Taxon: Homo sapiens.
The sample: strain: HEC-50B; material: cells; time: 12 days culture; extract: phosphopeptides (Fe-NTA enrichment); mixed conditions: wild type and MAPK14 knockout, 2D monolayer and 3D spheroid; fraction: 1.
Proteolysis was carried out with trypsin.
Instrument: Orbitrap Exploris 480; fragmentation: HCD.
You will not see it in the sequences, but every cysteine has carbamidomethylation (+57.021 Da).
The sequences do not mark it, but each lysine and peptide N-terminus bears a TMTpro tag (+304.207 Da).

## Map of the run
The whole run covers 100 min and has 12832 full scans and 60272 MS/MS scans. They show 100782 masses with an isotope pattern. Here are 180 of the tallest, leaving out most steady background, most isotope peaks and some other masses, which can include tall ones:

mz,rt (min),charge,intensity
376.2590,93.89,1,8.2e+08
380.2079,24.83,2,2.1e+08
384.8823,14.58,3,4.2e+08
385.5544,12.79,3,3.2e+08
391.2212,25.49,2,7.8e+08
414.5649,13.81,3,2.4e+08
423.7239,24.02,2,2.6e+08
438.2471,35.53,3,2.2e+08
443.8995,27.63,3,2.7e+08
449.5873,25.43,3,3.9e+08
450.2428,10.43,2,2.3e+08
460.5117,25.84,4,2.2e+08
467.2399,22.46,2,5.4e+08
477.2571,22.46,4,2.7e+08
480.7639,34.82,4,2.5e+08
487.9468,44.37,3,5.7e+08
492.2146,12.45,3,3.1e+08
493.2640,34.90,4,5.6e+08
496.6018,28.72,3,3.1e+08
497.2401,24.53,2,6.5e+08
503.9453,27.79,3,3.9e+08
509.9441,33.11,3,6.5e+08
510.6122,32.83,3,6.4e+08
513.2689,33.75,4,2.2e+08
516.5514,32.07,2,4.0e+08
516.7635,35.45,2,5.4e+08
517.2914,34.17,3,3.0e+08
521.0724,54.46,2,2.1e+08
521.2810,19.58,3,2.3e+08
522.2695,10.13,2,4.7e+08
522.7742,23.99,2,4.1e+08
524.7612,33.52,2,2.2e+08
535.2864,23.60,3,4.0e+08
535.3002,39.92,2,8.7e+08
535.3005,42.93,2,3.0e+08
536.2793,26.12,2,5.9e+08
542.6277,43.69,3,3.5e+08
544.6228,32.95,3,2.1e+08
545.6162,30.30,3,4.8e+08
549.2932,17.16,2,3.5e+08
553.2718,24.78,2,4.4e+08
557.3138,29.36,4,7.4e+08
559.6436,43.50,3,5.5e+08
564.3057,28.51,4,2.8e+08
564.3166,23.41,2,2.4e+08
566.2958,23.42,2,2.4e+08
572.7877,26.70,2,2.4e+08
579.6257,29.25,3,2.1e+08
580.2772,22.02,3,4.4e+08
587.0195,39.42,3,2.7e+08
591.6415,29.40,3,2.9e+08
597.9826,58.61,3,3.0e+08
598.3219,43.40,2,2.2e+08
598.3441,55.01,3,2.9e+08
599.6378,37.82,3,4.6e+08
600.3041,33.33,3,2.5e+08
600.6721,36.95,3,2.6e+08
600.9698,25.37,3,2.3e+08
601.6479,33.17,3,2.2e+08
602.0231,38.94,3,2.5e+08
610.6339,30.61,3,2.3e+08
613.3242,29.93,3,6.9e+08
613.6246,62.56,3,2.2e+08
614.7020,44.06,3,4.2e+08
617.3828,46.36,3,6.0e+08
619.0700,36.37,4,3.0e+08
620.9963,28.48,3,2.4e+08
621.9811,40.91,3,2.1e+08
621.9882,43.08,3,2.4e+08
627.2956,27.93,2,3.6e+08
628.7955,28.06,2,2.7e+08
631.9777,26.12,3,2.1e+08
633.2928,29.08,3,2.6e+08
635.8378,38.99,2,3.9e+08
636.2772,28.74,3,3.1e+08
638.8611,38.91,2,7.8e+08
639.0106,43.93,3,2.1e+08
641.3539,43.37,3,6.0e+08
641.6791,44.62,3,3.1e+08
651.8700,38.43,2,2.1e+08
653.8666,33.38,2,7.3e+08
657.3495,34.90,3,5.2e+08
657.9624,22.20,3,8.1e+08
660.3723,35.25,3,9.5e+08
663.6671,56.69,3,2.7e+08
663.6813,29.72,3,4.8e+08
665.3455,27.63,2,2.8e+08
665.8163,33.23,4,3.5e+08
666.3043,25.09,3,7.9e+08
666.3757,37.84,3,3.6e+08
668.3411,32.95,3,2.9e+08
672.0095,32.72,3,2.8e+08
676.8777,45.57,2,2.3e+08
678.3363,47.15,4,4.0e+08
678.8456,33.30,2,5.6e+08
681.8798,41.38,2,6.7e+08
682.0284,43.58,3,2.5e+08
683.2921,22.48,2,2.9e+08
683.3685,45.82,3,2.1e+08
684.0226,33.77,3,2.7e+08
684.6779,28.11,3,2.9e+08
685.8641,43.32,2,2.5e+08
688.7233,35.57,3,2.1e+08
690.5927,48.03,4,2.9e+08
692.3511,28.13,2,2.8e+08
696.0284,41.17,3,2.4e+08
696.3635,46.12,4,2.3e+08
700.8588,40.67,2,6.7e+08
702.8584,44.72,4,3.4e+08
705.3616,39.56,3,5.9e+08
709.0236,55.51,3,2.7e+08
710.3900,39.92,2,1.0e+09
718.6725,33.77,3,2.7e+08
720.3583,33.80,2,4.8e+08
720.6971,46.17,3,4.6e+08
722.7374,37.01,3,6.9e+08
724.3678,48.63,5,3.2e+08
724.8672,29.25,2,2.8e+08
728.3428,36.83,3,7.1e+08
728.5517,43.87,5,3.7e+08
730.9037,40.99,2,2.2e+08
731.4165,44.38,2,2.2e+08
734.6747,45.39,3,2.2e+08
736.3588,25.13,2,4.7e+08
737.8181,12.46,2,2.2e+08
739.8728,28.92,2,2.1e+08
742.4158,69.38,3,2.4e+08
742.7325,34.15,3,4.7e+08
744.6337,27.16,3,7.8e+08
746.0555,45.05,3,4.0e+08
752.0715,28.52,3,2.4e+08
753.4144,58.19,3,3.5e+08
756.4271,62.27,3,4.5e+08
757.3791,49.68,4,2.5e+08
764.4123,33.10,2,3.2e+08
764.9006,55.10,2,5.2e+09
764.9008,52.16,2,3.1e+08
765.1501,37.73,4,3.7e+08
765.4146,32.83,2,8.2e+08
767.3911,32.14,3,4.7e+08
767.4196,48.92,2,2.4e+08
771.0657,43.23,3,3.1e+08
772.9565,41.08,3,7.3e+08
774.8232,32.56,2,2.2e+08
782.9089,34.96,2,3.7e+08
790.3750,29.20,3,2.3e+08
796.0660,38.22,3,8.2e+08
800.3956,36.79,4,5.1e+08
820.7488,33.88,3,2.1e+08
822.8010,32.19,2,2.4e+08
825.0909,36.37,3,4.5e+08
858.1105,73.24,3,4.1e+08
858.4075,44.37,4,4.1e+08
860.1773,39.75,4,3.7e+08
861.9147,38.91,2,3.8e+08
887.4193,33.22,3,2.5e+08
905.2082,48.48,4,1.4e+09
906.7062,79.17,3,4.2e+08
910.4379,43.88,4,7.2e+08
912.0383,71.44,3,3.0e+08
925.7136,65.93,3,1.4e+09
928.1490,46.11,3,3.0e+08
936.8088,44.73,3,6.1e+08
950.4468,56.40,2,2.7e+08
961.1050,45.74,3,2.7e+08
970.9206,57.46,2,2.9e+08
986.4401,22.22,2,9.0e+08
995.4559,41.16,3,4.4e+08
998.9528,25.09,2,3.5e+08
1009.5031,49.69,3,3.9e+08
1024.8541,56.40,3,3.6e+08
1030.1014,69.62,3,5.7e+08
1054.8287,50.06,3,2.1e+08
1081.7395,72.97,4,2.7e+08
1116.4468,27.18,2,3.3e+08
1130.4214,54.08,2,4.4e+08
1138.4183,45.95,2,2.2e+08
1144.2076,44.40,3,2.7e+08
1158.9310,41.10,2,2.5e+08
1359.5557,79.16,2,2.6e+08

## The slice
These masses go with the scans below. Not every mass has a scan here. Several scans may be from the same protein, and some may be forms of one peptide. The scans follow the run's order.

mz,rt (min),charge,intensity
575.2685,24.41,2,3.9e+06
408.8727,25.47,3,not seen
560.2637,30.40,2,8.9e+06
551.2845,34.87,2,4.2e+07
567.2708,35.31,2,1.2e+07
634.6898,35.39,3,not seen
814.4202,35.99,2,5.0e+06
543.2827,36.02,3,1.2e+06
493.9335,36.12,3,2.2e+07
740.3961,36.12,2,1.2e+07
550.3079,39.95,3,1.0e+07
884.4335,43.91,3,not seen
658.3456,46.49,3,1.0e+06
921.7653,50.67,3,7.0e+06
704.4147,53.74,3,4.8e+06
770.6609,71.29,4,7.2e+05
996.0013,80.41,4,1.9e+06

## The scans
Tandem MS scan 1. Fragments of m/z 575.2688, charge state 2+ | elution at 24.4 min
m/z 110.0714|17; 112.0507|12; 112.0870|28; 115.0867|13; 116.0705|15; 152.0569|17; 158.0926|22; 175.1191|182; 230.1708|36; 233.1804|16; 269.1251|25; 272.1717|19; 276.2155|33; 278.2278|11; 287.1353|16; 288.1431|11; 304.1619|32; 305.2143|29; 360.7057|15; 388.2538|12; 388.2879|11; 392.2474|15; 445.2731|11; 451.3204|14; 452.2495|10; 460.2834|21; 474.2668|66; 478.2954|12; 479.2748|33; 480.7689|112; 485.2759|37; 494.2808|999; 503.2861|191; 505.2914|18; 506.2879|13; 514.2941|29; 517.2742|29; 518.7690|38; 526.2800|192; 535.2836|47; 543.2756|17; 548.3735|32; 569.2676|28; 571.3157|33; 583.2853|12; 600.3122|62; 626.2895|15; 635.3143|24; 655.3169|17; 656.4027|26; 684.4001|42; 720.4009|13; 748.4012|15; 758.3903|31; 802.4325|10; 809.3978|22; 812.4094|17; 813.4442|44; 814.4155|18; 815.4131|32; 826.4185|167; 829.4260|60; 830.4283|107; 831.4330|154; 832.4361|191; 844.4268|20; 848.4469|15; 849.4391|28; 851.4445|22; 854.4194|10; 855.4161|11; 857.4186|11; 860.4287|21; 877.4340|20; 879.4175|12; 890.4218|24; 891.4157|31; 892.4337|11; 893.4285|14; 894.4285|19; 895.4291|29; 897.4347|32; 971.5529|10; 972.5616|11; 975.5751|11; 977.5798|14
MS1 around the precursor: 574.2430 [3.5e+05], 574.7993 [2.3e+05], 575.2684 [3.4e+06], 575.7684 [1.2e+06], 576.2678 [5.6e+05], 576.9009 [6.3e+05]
Suggested sequence: M(ox)GS(ph)GIER
Reliability: firm, 99%
Ion assignments: immonium R-NH3 112.0870 | y1-NH3 158.0926 | y1 175.1191 | y2-NH3 287.1353 | y2 304.1619 | tag ion 305.2143 | b2-CH4SO 445.2731 | b1 452.2495 | y4 474.2668 | parent-H3PO4++ 526.2800 | y6-H3PO4 600.3122 | b4-H3PO4 635.3143 | b5-H3PO4 748.4012 | b6-H3PO4 877.4340

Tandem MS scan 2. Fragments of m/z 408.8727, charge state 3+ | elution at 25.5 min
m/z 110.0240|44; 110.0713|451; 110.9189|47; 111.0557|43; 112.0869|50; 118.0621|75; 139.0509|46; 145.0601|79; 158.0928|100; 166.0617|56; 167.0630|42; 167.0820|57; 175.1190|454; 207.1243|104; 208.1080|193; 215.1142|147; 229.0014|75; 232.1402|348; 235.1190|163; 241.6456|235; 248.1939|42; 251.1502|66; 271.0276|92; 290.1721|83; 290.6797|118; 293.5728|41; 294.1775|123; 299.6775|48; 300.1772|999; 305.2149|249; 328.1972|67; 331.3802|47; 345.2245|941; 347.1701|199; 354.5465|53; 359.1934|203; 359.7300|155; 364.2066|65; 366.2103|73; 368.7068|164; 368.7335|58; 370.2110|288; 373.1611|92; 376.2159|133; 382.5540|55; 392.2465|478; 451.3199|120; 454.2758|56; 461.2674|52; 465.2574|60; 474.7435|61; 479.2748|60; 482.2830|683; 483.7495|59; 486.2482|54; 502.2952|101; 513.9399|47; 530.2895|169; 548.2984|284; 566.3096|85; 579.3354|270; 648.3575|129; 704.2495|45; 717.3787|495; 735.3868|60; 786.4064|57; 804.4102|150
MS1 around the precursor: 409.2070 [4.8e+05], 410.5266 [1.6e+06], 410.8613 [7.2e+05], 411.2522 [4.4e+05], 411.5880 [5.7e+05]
Suggested sequence: SSS(ph)PHLGR
Reliability: firm, 98%
Ion assignments: immonium H 110.0713 | immonium R-NH3 112.0869 | y1-NH3 158.0928 | y1 175.1190 | int. PH-CO 207.1243 | y2-NH3 215.1142 | y2 232.1402 | int. PH 235.1190 | y4++ 241.6456 | int. HL 251.1502 | y5++ 290.1721 | tag ion 305.2149 | y3-NH3 328.1972 | y3 345.2245 | parent-H3PO4+++ 376.2159 | b1 392.2465 | b2-H2O 461.2674 | y4-NH3 465.2574 | b2 479.2748 | y4 482.2830 | b3-H3PO4 548.2984 | y5 579.3354 | y6-H3PO4 648.3575 | y7-H3PO4 735.3868

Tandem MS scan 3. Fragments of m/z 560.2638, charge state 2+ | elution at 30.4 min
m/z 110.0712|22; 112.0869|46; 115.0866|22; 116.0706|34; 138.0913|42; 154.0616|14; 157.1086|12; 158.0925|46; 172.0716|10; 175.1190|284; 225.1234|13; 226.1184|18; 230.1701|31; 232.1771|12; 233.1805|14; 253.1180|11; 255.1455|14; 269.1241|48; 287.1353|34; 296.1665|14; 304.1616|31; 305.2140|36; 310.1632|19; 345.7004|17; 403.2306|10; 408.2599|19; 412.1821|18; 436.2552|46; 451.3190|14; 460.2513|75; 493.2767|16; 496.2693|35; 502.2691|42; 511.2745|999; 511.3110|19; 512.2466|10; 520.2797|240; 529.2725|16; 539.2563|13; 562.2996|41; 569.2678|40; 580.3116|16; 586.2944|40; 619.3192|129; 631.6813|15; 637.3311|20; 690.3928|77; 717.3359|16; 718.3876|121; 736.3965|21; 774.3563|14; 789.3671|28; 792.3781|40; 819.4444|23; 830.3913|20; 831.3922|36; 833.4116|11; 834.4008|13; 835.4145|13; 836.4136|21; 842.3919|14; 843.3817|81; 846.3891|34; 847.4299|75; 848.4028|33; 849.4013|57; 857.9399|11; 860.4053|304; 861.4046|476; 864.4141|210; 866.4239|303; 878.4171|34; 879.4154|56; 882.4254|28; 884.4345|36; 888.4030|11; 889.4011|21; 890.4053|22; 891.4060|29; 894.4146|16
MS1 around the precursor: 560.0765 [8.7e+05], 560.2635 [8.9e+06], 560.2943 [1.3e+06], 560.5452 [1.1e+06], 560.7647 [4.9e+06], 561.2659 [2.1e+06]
Suggested sequence: MGS(ph)GVER
Reliability: firm, 99%
Ion assignments: immonium R-NH3 112.0869 | y1-H2O 157.1086 | y1-NH3 158.0925 | y1 175.1190 | y2-NH3 287.1353 | y2 304.1616 | tag ion 305.2140 | y3 403.2306 | a1 408.2599 | b1 436.2552 | y4 460.2513 | b2 493.2767 | parent-H3PO4++ 511.2745 | y5-H3PO4 529.2725 | b3-H3PO4 562.2996 | y6-H3PO4 586.2944 | b4-H3PO4 619.3192 | b5-H3PO4 718.3876 | b6-H3PO4 847.4299

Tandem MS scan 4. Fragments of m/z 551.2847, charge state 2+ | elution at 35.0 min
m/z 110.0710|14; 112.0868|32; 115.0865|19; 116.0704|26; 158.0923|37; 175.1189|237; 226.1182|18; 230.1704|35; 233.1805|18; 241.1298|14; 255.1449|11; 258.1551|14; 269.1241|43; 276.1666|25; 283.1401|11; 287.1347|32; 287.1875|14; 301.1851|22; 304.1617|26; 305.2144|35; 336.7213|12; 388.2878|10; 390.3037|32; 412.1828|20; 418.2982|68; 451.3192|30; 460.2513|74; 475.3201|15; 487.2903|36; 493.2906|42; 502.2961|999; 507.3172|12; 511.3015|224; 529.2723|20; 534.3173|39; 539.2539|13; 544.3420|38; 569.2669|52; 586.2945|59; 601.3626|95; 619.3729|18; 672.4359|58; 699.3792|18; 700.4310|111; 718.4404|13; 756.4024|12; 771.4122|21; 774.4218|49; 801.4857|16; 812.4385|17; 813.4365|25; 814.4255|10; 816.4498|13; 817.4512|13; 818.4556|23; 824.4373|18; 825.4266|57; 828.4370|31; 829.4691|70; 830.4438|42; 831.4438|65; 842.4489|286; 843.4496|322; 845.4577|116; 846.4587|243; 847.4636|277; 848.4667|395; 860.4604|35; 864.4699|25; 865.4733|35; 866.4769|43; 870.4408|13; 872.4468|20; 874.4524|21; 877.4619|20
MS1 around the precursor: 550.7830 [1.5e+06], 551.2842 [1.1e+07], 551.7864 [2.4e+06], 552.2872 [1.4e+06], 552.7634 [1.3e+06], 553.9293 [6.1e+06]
Suggested sequence: IGS(ph)GVER
Reliability: firm, 99%
Ion assignments: immonium R-NH3 112.0868 | y1-NH3 158.0923 | y1 175.1189 | y2-NH3 287.1347 | y2 304.1617 | tag ion 305.2144 | a1 390.3037 | b1 418.2982 | y4 460.2513 | b2 475.3201 | parent-H3PO4++ 502.2961 | y5-H3PO4 529.2723 | b3-H3PO4 544.3420 | y6-H3PO4 586.2945 | b4-H3PO4 601.3626 | b5-H3PO4 700.4310 | b6-H3PO4 829.4691

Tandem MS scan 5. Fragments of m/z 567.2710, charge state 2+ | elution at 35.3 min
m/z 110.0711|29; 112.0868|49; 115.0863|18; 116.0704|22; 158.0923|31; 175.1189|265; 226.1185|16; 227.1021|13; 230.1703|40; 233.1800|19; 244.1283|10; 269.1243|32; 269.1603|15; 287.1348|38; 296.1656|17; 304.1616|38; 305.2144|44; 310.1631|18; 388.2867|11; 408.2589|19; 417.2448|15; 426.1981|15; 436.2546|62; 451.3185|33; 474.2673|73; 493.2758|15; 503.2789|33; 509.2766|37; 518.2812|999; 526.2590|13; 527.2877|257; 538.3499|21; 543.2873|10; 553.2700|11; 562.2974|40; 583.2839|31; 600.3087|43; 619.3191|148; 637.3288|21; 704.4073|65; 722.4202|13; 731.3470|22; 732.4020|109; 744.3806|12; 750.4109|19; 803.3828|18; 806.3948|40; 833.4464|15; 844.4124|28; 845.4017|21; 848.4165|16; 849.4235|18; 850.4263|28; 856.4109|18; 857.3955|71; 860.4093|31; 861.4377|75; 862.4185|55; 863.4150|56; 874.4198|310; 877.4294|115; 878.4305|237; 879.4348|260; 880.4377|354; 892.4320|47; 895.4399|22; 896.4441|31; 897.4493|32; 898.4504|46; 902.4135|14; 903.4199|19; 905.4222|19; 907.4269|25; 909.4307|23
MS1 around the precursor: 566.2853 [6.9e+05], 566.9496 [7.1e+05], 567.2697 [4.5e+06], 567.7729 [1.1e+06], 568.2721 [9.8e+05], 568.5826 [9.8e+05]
Against scan 1, this peptide measures about 16.00 Da lighter. Shared peaks include scan 1's y1, y2 and y4. Moved by the same mass: scan 1's b1 to 436.2546.
Suggested sequence: MGS(ph)GIER
Reliability: firm, 99%
Ion assignments: immonium R-NH3 112.0868 | y1-NH3 158.0923 | y1 175.1189 | y2-NH3 287.1348 | y2 304.1616 | tag ion 305.2144 | a1 408.2589 | y3 417.2448 | b1 436.2546 | y4 474.2673 | b2 493.2758 | parent-H3PO4++ 518.2812 | y5-H3PO4 543.2873 | b3-H3PO4 562.2974 | y6-H3PO4 600.3087 | b4-H3PO4 619.3191 | b5-H3PO4 732.4020 | b6-H3PO4 861.4377

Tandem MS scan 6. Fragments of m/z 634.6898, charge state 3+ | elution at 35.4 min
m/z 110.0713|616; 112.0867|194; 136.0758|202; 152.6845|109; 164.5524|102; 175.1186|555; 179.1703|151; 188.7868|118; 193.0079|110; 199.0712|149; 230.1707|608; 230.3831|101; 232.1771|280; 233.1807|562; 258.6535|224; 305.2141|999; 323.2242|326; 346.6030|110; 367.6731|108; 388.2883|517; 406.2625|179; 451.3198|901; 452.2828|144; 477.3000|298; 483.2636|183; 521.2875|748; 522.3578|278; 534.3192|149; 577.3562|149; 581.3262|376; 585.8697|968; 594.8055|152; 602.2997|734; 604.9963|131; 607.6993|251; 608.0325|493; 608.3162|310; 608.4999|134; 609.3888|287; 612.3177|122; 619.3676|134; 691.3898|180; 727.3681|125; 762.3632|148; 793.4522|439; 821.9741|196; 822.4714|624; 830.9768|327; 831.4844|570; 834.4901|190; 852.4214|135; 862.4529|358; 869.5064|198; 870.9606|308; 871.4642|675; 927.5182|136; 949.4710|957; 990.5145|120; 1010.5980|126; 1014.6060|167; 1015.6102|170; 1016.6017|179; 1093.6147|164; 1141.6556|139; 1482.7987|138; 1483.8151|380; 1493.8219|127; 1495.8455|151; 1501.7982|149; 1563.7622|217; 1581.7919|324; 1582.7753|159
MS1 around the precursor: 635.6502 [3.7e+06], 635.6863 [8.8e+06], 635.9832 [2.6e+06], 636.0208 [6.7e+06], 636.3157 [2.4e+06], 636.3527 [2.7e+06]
Suggested sequence: TDKPY(ph)SAK
Reliability: firm, 99%
Ion assignments: immonium Y 136.0758 | tag ion 305.2141 | b1 406.2625 | y1 451.3198 | b3++ 477.3000 | b2 521.2875 | y2 522.3578 | y3 609.3888 | y6++ 691.3898 | y4 852.4214 | y5 949.4710

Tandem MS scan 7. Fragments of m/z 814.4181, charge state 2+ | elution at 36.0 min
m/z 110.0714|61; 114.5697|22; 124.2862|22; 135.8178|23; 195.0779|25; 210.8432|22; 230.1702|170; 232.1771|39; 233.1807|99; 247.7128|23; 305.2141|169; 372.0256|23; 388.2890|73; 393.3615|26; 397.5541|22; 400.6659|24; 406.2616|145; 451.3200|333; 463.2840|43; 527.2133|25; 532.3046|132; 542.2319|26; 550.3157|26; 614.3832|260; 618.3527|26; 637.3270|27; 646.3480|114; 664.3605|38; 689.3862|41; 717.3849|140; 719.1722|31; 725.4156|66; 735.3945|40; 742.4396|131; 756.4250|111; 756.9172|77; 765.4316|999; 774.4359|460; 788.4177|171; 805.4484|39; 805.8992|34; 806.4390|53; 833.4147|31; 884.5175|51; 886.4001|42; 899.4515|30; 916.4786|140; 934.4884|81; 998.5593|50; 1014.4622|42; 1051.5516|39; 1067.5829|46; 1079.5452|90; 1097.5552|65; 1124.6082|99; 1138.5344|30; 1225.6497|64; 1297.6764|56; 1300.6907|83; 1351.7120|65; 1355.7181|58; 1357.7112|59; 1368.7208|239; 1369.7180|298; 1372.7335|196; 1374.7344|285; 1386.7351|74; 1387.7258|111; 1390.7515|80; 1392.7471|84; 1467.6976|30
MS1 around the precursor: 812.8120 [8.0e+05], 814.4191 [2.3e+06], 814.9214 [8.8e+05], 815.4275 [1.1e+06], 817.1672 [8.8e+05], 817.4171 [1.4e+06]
Suggested sequence: TGS(ph)NAAQYK
Reliability: firm, 99%
Ion assignments: tag ion 305.2141 | b1 406.2616 | y1 451.3200 | b2 463.2840 | b3-H3PO4 532.3046 | y2 614.3832 | b4-H3PO4 646.3480 | b5-H3PO4 717.3849 | y3-NH3 725.4156 | y3 742.4396 | parent-H3PO4++ 765.4316 | b6-H3PO4 788.4177 | y5 884.5175 | b6 886.4001 | b7-H3PO4 916.4786 | y6 998.5593 | b7 1014.4622 | y7-H3PO4 1067.5829 | b8-H3PO4 1079.5452 | y8-H3PO4 1124.6082

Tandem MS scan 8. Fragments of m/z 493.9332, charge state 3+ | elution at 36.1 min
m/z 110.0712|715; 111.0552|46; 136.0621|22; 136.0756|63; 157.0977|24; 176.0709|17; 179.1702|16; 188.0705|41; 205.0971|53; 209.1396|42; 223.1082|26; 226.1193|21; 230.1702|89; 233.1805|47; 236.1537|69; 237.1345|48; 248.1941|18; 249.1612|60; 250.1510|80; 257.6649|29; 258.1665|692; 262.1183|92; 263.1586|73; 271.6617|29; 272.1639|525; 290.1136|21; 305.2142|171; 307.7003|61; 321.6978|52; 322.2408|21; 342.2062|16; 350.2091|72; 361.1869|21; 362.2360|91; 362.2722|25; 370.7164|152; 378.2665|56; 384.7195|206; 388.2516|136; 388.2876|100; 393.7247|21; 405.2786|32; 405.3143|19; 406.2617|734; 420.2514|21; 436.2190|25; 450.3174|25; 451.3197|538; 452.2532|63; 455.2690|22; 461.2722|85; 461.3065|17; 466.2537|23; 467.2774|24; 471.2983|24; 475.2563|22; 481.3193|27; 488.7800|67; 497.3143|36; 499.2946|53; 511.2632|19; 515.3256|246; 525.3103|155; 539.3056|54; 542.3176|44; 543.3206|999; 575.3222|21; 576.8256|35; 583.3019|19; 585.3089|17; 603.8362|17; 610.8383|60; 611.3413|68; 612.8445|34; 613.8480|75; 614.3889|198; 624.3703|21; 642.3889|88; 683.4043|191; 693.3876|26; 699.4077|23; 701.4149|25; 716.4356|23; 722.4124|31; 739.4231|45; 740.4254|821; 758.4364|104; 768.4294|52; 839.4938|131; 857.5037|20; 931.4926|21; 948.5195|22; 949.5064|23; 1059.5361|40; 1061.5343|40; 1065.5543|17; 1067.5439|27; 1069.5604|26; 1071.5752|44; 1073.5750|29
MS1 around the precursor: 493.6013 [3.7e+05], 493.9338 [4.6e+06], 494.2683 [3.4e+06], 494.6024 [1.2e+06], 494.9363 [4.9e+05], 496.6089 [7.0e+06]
Suggested sequence: THVGS(ph)YK
Reliability: firm, 99%
Ion assignments: immonium H 110.0712 | immonium Y 136.0756 | int. VG 157.0977 | int. HV-CO 209.1396 | int. HV 237.1345 | b2-H2O++ 263.1586 | b2++ 272.1639 | tag ion 305.2142 | b3++ 321.6978 | y3-H3PO4++ 342.2062 | b4++ 350.2091 | y4-H3PO4++ 370.7164 | a1 378.2665 | b5-H3PO4++ 384.7195 | b1 406.2617 | y5-H3PO4++ 420.2514 | y1 451.3197 | parent-H3PO4+++ 461.2722 | b6-H3PO4++ 466.2537 | y6-H3PO4++ 488.7800 | a2 515.3256 | b2-H2O 525.3103 | b2 543.3206 | y2 614.3889 | b3 642.3889 | y3-H3PO4 683.4043 | b4 699.4077 | y4-H3PO4 740.4254 | b5-H3PO4 768.4294 | y5-H3PO4 839.4938 | b6-H3PO4 931.4926

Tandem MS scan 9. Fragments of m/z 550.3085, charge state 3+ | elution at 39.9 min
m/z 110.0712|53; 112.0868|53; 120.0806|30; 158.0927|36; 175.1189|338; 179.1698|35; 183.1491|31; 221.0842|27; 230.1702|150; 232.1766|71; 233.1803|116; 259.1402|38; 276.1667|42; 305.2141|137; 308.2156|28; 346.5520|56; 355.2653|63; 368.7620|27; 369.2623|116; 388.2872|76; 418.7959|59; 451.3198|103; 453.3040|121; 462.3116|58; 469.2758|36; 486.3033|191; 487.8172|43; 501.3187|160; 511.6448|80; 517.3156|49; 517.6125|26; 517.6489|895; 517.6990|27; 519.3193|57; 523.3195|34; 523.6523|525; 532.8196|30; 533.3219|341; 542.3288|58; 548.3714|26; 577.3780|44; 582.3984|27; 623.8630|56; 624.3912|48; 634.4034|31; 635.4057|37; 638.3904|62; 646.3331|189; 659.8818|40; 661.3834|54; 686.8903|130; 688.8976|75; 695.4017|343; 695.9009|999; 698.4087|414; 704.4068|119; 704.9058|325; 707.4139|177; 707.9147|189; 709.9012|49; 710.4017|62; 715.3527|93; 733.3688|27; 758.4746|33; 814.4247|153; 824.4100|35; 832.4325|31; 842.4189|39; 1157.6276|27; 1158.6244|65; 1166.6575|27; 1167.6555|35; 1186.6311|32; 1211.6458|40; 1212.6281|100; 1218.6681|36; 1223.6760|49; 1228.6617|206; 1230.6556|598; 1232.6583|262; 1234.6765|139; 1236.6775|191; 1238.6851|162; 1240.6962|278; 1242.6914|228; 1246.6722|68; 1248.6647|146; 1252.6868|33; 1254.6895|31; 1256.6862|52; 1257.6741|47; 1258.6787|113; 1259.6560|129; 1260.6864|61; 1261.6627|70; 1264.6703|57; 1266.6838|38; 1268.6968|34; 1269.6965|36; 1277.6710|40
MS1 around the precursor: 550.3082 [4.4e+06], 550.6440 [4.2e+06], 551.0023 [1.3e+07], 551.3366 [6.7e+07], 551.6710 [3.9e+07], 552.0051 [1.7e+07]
Suggested sequence: KVS(ph)CPLTR
Reliability: firm, 99%
Ion assignments: immonium R-NH3 112.0868 | y1-NH3 158.0927 | y1 175.1189 | y2-NH3 259.1402 | y2 276.1667 | tag ion 305.2141 | b1++ 369.2623 | b2++ 418.7959 | b3-H3PO4++ 453.3040 | y4-NH3 469.2758 | y4 486.3033 | parent-H3PO4+++ 517.6489 | b4-H3PO4++ 533.3219 | b6-H3PO4++ 638.3904 | y5 646.3331 | y6-H3PO4 715.3527 | y7-H3PO4 814.4247

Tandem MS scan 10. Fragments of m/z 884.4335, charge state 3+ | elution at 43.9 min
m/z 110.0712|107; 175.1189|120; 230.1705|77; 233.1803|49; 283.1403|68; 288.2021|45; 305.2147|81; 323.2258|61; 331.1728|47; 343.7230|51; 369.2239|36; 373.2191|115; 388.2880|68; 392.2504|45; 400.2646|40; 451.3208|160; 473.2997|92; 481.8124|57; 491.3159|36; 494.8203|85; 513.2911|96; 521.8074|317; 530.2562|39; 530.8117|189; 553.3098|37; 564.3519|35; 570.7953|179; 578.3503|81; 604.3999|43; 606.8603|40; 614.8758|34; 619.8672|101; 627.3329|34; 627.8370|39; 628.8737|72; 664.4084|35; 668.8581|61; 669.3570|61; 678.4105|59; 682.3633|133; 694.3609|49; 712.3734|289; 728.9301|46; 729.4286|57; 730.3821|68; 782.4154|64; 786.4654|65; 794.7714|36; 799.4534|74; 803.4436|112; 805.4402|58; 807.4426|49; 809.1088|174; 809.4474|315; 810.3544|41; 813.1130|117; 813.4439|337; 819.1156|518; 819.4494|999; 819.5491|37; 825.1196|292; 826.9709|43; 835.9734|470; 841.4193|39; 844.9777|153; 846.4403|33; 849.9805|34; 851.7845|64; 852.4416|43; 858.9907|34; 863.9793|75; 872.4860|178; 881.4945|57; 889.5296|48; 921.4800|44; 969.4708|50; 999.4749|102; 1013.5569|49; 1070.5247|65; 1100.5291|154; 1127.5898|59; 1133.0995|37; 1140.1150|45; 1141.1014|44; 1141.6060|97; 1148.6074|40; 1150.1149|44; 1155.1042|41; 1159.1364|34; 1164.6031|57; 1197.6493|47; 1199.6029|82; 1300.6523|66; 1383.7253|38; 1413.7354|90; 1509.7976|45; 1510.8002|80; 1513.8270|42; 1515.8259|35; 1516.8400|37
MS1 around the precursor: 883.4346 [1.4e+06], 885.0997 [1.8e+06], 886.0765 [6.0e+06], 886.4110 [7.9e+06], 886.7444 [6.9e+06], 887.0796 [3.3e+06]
Suggested sequence: RRS(ph)IQDLTVTGTEPGQVSS(ph)R
Reliability: fair, 65%
Close rivals: RRS(ph)IQDLTVTGTEPGQVS(ph)SR [speculative, 30%]
The site of the modification is ambiguous.
Ion assignments under the best match: y1 175.1189 | int. PGQ 283.1403 | tag ion 305.2147 | y3-H3PO4 331.1728 | b3-H3PO4++ 343.7230 | b4-H3PO4++ 400.2646 | b5++ 513.2911 | b6-H3PO4++ 521.8074 | b6++ 570.7953 | b7-H3PO4++ 578.3503 | b7++ 627.3329 | b7++ isotope 627.8370 | b8-H3PO4++ 628.8737 | b8-H2O++ 668.8581 | b8-NH3++ 669.3570 | b9-H3PO4++ 678.4105 | y7-H3PO4 712.3734 | b10-H3PO4++ 728.9301 | b10-H3PO4++ isotope 729.4286 | y7 810.3544 | y8-H3PO4 841.4193 | parent-H3PO4+++ 851.7845 | b13-H3PO4++ 872.4860 | b13++ 921.4800 | y10-H3PO4 999.4749 | b16-H3PO4++ 1013.5569 | y11-H3PO4 1100.5291 | y12-H3PO4 1199.6029 | y13-H3PO4 1300.6523 | y14-H3PO4 1413.7354

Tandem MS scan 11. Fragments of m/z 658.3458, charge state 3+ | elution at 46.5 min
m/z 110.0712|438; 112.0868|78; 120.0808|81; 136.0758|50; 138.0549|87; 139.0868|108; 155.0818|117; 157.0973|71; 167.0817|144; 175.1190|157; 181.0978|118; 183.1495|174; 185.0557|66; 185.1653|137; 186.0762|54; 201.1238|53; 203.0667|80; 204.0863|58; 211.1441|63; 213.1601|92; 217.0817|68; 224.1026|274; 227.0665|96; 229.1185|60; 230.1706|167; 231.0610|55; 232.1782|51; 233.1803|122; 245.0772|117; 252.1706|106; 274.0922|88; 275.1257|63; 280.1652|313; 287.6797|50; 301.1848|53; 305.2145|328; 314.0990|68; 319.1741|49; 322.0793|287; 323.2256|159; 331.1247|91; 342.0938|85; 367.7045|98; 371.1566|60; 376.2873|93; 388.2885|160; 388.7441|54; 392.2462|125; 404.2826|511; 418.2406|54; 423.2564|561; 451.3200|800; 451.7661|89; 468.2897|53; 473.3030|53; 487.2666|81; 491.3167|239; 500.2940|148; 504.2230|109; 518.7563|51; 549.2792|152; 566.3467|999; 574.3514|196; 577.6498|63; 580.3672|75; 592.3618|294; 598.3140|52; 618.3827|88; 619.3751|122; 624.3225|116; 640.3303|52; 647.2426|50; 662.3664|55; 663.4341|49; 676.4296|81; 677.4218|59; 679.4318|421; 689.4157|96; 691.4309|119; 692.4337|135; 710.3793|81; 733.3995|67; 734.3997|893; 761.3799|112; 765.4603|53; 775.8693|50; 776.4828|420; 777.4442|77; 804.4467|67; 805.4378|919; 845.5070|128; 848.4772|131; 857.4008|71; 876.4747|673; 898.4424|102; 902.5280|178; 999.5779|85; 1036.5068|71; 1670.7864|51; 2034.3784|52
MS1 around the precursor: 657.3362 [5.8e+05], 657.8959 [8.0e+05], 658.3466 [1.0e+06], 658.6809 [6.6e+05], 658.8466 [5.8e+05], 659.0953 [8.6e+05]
Suggested sequence: VSQDAAPGS(ph)PLDK
Reliability: firm, 99%
Ion assignments: int. PG 155.0818 | int. PL-CO 183.1495 | int. LD-CO 201.1238 | int. PL 211.1441 | int. LD 229.1185 | tag ion 305.2145 | int. PGS(ph) 322.0793 | int. SQD 331.1247 | a1 376.2873 | y4++ 388.7441 | b1 404.2826 | y5-H3PO4++ 423.2564 | y1 451.3200 | y6-H3PO4++ 451.7661 | b2-H2O 473.3030 | b2 491.3167 | y7-H3PO4++ 500.2940 | y7++ 549.2792 | y2 566.3467 | b3 619.3751 | int. PGS(ph)PLD 647.2426 | y3 679.4318 | b4 734.3997 | y4 776.4828 | a5 777.4442 | b5 805.4378 | y5-H3PO4 845.5070 | a6 848.4772 | b6 876.4747 | y6-H3PO4 902.5280 | y7-H3PO4 999.5779

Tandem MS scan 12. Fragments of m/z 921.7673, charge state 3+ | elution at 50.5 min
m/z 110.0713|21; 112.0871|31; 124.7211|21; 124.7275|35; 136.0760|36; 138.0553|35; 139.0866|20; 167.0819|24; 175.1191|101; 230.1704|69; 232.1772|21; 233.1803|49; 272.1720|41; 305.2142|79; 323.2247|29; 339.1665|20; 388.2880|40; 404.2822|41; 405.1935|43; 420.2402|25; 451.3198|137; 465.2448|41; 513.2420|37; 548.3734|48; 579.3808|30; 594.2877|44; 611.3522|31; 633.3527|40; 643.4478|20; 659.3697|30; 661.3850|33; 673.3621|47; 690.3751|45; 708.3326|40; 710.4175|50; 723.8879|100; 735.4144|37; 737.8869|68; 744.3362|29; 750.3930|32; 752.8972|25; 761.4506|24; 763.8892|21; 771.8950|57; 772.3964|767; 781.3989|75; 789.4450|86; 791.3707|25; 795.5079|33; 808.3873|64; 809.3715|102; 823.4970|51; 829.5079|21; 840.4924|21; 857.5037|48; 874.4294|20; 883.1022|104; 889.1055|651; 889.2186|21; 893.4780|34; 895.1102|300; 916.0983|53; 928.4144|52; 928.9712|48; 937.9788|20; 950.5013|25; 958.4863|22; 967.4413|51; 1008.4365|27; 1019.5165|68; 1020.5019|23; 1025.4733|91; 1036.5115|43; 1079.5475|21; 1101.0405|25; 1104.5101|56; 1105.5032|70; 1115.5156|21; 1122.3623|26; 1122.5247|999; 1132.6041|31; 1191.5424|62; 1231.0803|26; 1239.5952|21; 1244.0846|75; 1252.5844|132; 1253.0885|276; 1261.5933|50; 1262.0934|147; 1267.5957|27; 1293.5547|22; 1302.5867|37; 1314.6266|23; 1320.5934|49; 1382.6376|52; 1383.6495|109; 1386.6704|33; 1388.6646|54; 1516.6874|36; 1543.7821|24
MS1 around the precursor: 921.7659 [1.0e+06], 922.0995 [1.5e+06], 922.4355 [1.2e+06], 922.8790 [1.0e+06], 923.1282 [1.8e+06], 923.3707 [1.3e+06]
Suggested sequence: CENTPLIGRES(ph)PPPSYTSSMR
Reliability: firm, 99%
Ion assignments: immonium R-NH3 112.0871 | immonium Y 136.0760 | y1 175.1191 | tag ion 305.2142 | b1 465.2448 | y9++ 513.2420 | b2 594.2877 | b9++ 673.3621 | b3 708.3326 | b10++ 737.8869 | y6 744.3362 | b11-H3PO4++ 772.3964 | b4-H2O 791.3707 | b4 809.3715 | parent-H3PO4+++ 889.1055 | parent-NH3+++ 916.0983 | y8 928.4144 | y17-H3PO4++ 928.9712 | y9-NH3 1008.4365 | b6 1019.5165 | y9 1025.4733 | y19-H3PO4++ 1036.5115 | y20-H3PO4++ 1101.0405 | y10-H2O 1104.5101 | y10-NH3 1105.5032 | y10 1122.5247 | b7 1132.6041 | y11-H3PO4 1191.5424 | y12-H3PO4 1320.5934 | b11-H3PO4 1543.7821

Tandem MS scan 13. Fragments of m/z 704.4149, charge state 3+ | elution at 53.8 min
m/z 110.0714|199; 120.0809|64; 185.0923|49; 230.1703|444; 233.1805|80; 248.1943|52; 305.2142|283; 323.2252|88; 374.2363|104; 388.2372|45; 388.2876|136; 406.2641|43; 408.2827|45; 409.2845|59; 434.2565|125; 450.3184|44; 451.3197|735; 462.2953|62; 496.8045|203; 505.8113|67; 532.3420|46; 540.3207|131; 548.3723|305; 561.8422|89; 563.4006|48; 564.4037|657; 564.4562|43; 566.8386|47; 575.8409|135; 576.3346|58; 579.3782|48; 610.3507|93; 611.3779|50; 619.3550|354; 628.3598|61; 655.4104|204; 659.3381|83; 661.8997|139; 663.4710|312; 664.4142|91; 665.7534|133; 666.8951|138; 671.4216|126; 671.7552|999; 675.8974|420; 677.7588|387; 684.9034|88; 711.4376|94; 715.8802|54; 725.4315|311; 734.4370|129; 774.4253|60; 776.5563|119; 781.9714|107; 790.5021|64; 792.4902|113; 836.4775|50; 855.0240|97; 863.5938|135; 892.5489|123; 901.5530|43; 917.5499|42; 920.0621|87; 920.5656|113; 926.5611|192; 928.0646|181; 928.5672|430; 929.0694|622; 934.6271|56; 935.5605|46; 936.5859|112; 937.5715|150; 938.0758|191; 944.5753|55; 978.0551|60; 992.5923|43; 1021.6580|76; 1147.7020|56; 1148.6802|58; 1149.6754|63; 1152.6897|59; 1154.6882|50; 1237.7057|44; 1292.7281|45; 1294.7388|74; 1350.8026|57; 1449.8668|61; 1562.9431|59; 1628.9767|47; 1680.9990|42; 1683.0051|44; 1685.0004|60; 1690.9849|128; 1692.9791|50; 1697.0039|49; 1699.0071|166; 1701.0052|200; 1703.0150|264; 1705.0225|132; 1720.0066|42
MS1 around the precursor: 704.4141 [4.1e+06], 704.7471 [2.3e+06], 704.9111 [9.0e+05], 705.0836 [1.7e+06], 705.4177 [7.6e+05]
Suggested sequence: EKGS(ph)SASLVLK
Reliability: good, 85%
Close rivals: EKGSS(ph)ASLVLK [speculative, 10%]
The site of the modification is ambiguous.
Ion assignments under the best match: tag ion 305.2142 | a1 406.2641 | b1 434.2565 | y1 451.3197 | b3++ 462.2953 | b4-H3PO4++ 496.8045 | b5-H3PO4++ 540.3207 | y2 564.4037 | b6-H3PO4++ 575.8409 | b7-H3PO4++ 619.3550 | b7-H2O++ 659.3381 | y3 663.4710 | parent-H3PO4+++ 671.7552 | b8-H3PO4++ 675.8974 | b8-H2O++ 715.8802 | b9-H3PO4++ 725.4315 | b9++ 774.4253 | y4 776.5563 | b10-H3PO4++ 781.9714 | y10-H3PO4++ 790.5021 | y5 863.5938 | y6 934.6271 | b4-H3PO4 992.5923 | y7 1021.6580 | y9-H3PO4 1147.7020 | b7-H3PO4 1237.7057 | b9-H3PO4 1449.8668 | b10-H3PO4 1562.9431

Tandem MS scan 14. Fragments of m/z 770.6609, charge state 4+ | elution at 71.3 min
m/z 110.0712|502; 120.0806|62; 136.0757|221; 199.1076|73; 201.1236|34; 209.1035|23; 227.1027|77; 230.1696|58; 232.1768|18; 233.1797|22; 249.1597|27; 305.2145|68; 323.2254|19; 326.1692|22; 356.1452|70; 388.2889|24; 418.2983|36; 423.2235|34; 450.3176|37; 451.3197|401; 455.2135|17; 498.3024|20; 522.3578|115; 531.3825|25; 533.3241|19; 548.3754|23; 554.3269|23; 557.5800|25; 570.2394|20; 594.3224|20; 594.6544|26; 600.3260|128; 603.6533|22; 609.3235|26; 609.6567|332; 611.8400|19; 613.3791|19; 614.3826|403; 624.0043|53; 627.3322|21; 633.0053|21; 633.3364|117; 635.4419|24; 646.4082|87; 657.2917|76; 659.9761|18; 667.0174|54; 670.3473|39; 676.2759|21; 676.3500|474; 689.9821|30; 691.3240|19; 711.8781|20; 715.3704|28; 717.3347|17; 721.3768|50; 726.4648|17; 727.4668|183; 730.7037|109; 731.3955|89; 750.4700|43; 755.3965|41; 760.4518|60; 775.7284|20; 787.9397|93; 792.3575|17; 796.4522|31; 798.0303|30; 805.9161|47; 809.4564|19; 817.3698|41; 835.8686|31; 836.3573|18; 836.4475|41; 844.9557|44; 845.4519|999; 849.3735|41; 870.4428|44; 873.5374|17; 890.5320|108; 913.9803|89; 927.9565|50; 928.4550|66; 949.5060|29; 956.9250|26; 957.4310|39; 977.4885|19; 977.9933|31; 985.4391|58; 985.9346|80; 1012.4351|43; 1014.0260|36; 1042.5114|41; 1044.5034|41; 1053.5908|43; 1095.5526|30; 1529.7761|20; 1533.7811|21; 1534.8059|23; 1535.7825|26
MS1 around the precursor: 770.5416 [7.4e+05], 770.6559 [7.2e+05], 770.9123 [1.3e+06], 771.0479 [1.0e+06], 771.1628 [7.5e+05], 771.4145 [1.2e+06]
Suggested sequence: LIDNISSREEIDHAEYYLYK
Reliability: firm, 99%
Ion assignments: immonium H 110.0712 | immonium Y 136.0757 | int. IS 201.1236 | int. HA 209.1035 | tag ion 305.2145 | b1 418.2983 | y1 451.3197 | b2 531.3825 | b13+++ 609.6567 | y2 614.3826 | b14+++ 633.3364 | b3 646.4082 | b15+++ 676.3500 | y3 727.4668 | b16+++ 730.7037 | b10++ 731.3955 | b4 760.4518 | b11++ 787.9397 | b12-H2O++ 836.4475 | b12++ 845.4519 | b5 873.5374 | y4 890.5320 | b13++ 913.9803 | b14++ 949.5060 | b15++ 1014.0260 | y5 1053.5908 | b16++ 1095.5526

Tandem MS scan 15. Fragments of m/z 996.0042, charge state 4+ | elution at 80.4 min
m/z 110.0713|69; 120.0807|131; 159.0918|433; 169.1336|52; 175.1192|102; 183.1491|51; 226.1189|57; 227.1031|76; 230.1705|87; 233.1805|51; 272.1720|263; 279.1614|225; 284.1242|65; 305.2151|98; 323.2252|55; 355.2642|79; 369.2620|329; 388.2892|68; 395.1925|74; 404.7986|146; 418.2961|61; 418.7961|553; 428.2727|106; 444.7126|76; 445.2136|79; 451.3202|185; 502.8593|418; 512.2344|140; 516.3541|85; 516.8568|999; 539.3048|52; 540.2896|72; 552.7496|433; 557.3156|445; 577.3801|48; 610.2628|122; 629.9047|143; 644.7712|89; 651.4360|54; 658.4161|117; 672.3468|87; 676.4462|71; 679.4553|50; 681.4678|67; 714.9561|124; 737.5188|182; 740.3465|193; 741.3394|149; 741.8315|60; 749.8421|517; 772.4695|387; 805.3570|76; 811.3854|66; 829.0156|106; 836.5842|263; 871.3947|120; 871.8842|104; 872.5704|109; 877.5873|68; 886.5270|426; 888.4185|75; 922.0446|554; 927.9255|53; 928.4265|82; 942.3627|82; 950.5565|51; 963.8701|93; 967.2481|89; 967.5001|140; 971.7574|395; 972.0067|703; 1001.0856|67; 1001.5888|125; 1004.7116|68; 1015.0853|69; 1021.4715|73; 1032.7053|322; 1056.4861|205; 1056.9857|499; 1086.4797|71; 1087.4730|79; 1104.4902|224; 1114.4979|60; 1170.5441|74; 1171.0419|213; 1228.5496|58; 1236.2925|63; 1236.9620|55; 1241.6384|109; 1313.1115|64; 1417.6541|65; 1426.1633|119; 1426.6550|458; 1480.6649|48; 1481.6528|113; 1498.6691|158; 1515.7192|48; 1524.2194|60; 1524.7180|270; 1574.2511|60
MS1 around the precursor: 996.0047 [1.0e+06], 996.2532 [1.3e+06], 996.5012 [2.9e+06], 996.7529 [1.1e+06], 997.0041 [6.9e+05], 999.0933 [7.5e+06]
Suggested sequence: KVPVPEGLDLDAWINEPLS(ph)DSESEDERPR
Reliability: firm, 99%
Ion assignments: immonium W 159.0918 | y1 175.1192 | int. PE 227.1031 | y2 272.1720 | y4++ 279.1614 | int. PEG 284.1242 | tag ion 305.2151 | b1++ 369.2620 | b2++ 418.7961 | y3 428.2727 | y7++ 444.7126 | y7++ isotope 445.2136 | int. PEGLD 512.2344 | b4++ 516.8568 | y4-H2O 539.3048 | y4-NH3 540.2896 | y9++ 552.7496 | y4 557.3156 | y10++ 610.2628 | b6++ 629.9047 | y11-H3PO4++ 644.7712 | b7++ 658.4161 | y5 672.3468 | b8++ 714.9561 | b1 737.5188 | y13-H3PO4++ 749.8421 | b9++ 772.4695 | b10++ 829.0156 | b2 836.5842 | y7-NH3 871.3947 | b11++ 886.5270 | y7 888.4185 | b12++ 922.0446 | y16-H3PO4++ 927.9255 | y16-H3PO4++ isotope 928.4265 | a4 1004.7116 | b13++ 1015.0853 | b4 1032.7053 | y18-H3PO4++ 1056.4861 | y18-H3PO4++ isotope 1056.9857 | y9-H2O 1086.4797 | y9-NH3 1087.4730 | y9 1104.4902 | y20-H3PO4++ 1170.5441 | y23-H3PO4++ 1313.1115 | y25-H3PO4++ 1426.1633 | y13-H3PO4 1498.6691 | y27-H3PO4++ 1524.2194

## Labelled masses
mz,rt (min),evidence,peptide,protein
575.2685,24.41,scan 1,M(ox)GS(ph)GIER,HNRNPM
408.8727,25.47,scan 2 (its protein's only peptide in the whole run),SSS(ph)PHLGR,TTBK2 (rests on one peptide)
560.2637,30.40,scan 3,MGS(ph)GVER,HNRNPM
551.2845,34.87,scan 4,IGS(ph)GVER,HNRNPM
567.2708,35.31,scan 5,MGS(ph)GIER,HNRNPM
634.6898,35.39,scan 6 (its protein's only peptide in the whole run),TDKPY(ph)SAK,CLDN4 (rests on one peptide)
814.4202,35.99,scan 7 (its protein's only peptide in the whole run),TGS(ph)NAAQYK,AFAP1 (rests on one peptide)
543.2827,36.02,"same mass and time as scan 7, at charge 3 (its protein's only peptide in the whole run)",TGS(ph)NAAQYK,AFAP1 (rests on one peptide)
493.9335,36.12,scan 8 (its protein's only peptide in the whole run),THVGS(ph)YK,GRSF1 (rests on one peptide)
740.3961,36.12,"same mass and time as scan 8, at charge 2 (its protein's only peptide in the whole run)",THVGS(ph)YK,GRSF1 (rests on one peptide)
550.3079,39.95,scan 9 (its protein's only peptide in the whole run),KVS(ph)CPLTR,FCHO1 (rests on one peptide)
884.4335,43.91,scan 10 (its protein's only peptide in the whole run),RRS(ph)IQDLTVTGTEPGQVSS(ph)R (site uncertain),MAP3K7 (rests on one peptide)
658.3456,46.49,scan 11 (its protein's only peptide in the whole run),VSQDAAPGS(ph)PLDK,HMGCS2 (rests on one peptide)
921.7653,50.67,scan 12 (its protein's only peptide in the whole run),CENTPLIGRES(ph)PPPSYTSSMR,TTYH3 (rests on one peptide)
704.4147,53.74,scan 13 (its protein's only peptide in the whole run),EKGS(ph)SASLVLK (site uncertain),SLC25A3 (rests on one peptide)
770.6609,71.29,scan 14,LIDNISSREEIDHAEYYLYK,MRPS27
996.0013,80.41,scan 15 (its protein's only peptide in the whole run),KVPVPEGLDLDAWINEPLS(ph)DSESEDERPR,AP3D1 (or a close relative) (rests on one peptide)

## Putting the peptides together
- Scans 1, 3, 4 and 5: 3 peptides of Heterogeneous nuclear ribonucleoprotein M (HNRNPM, P52272). These scans cover residues 450-456, 479-485 and 511-517 of its 730 residues.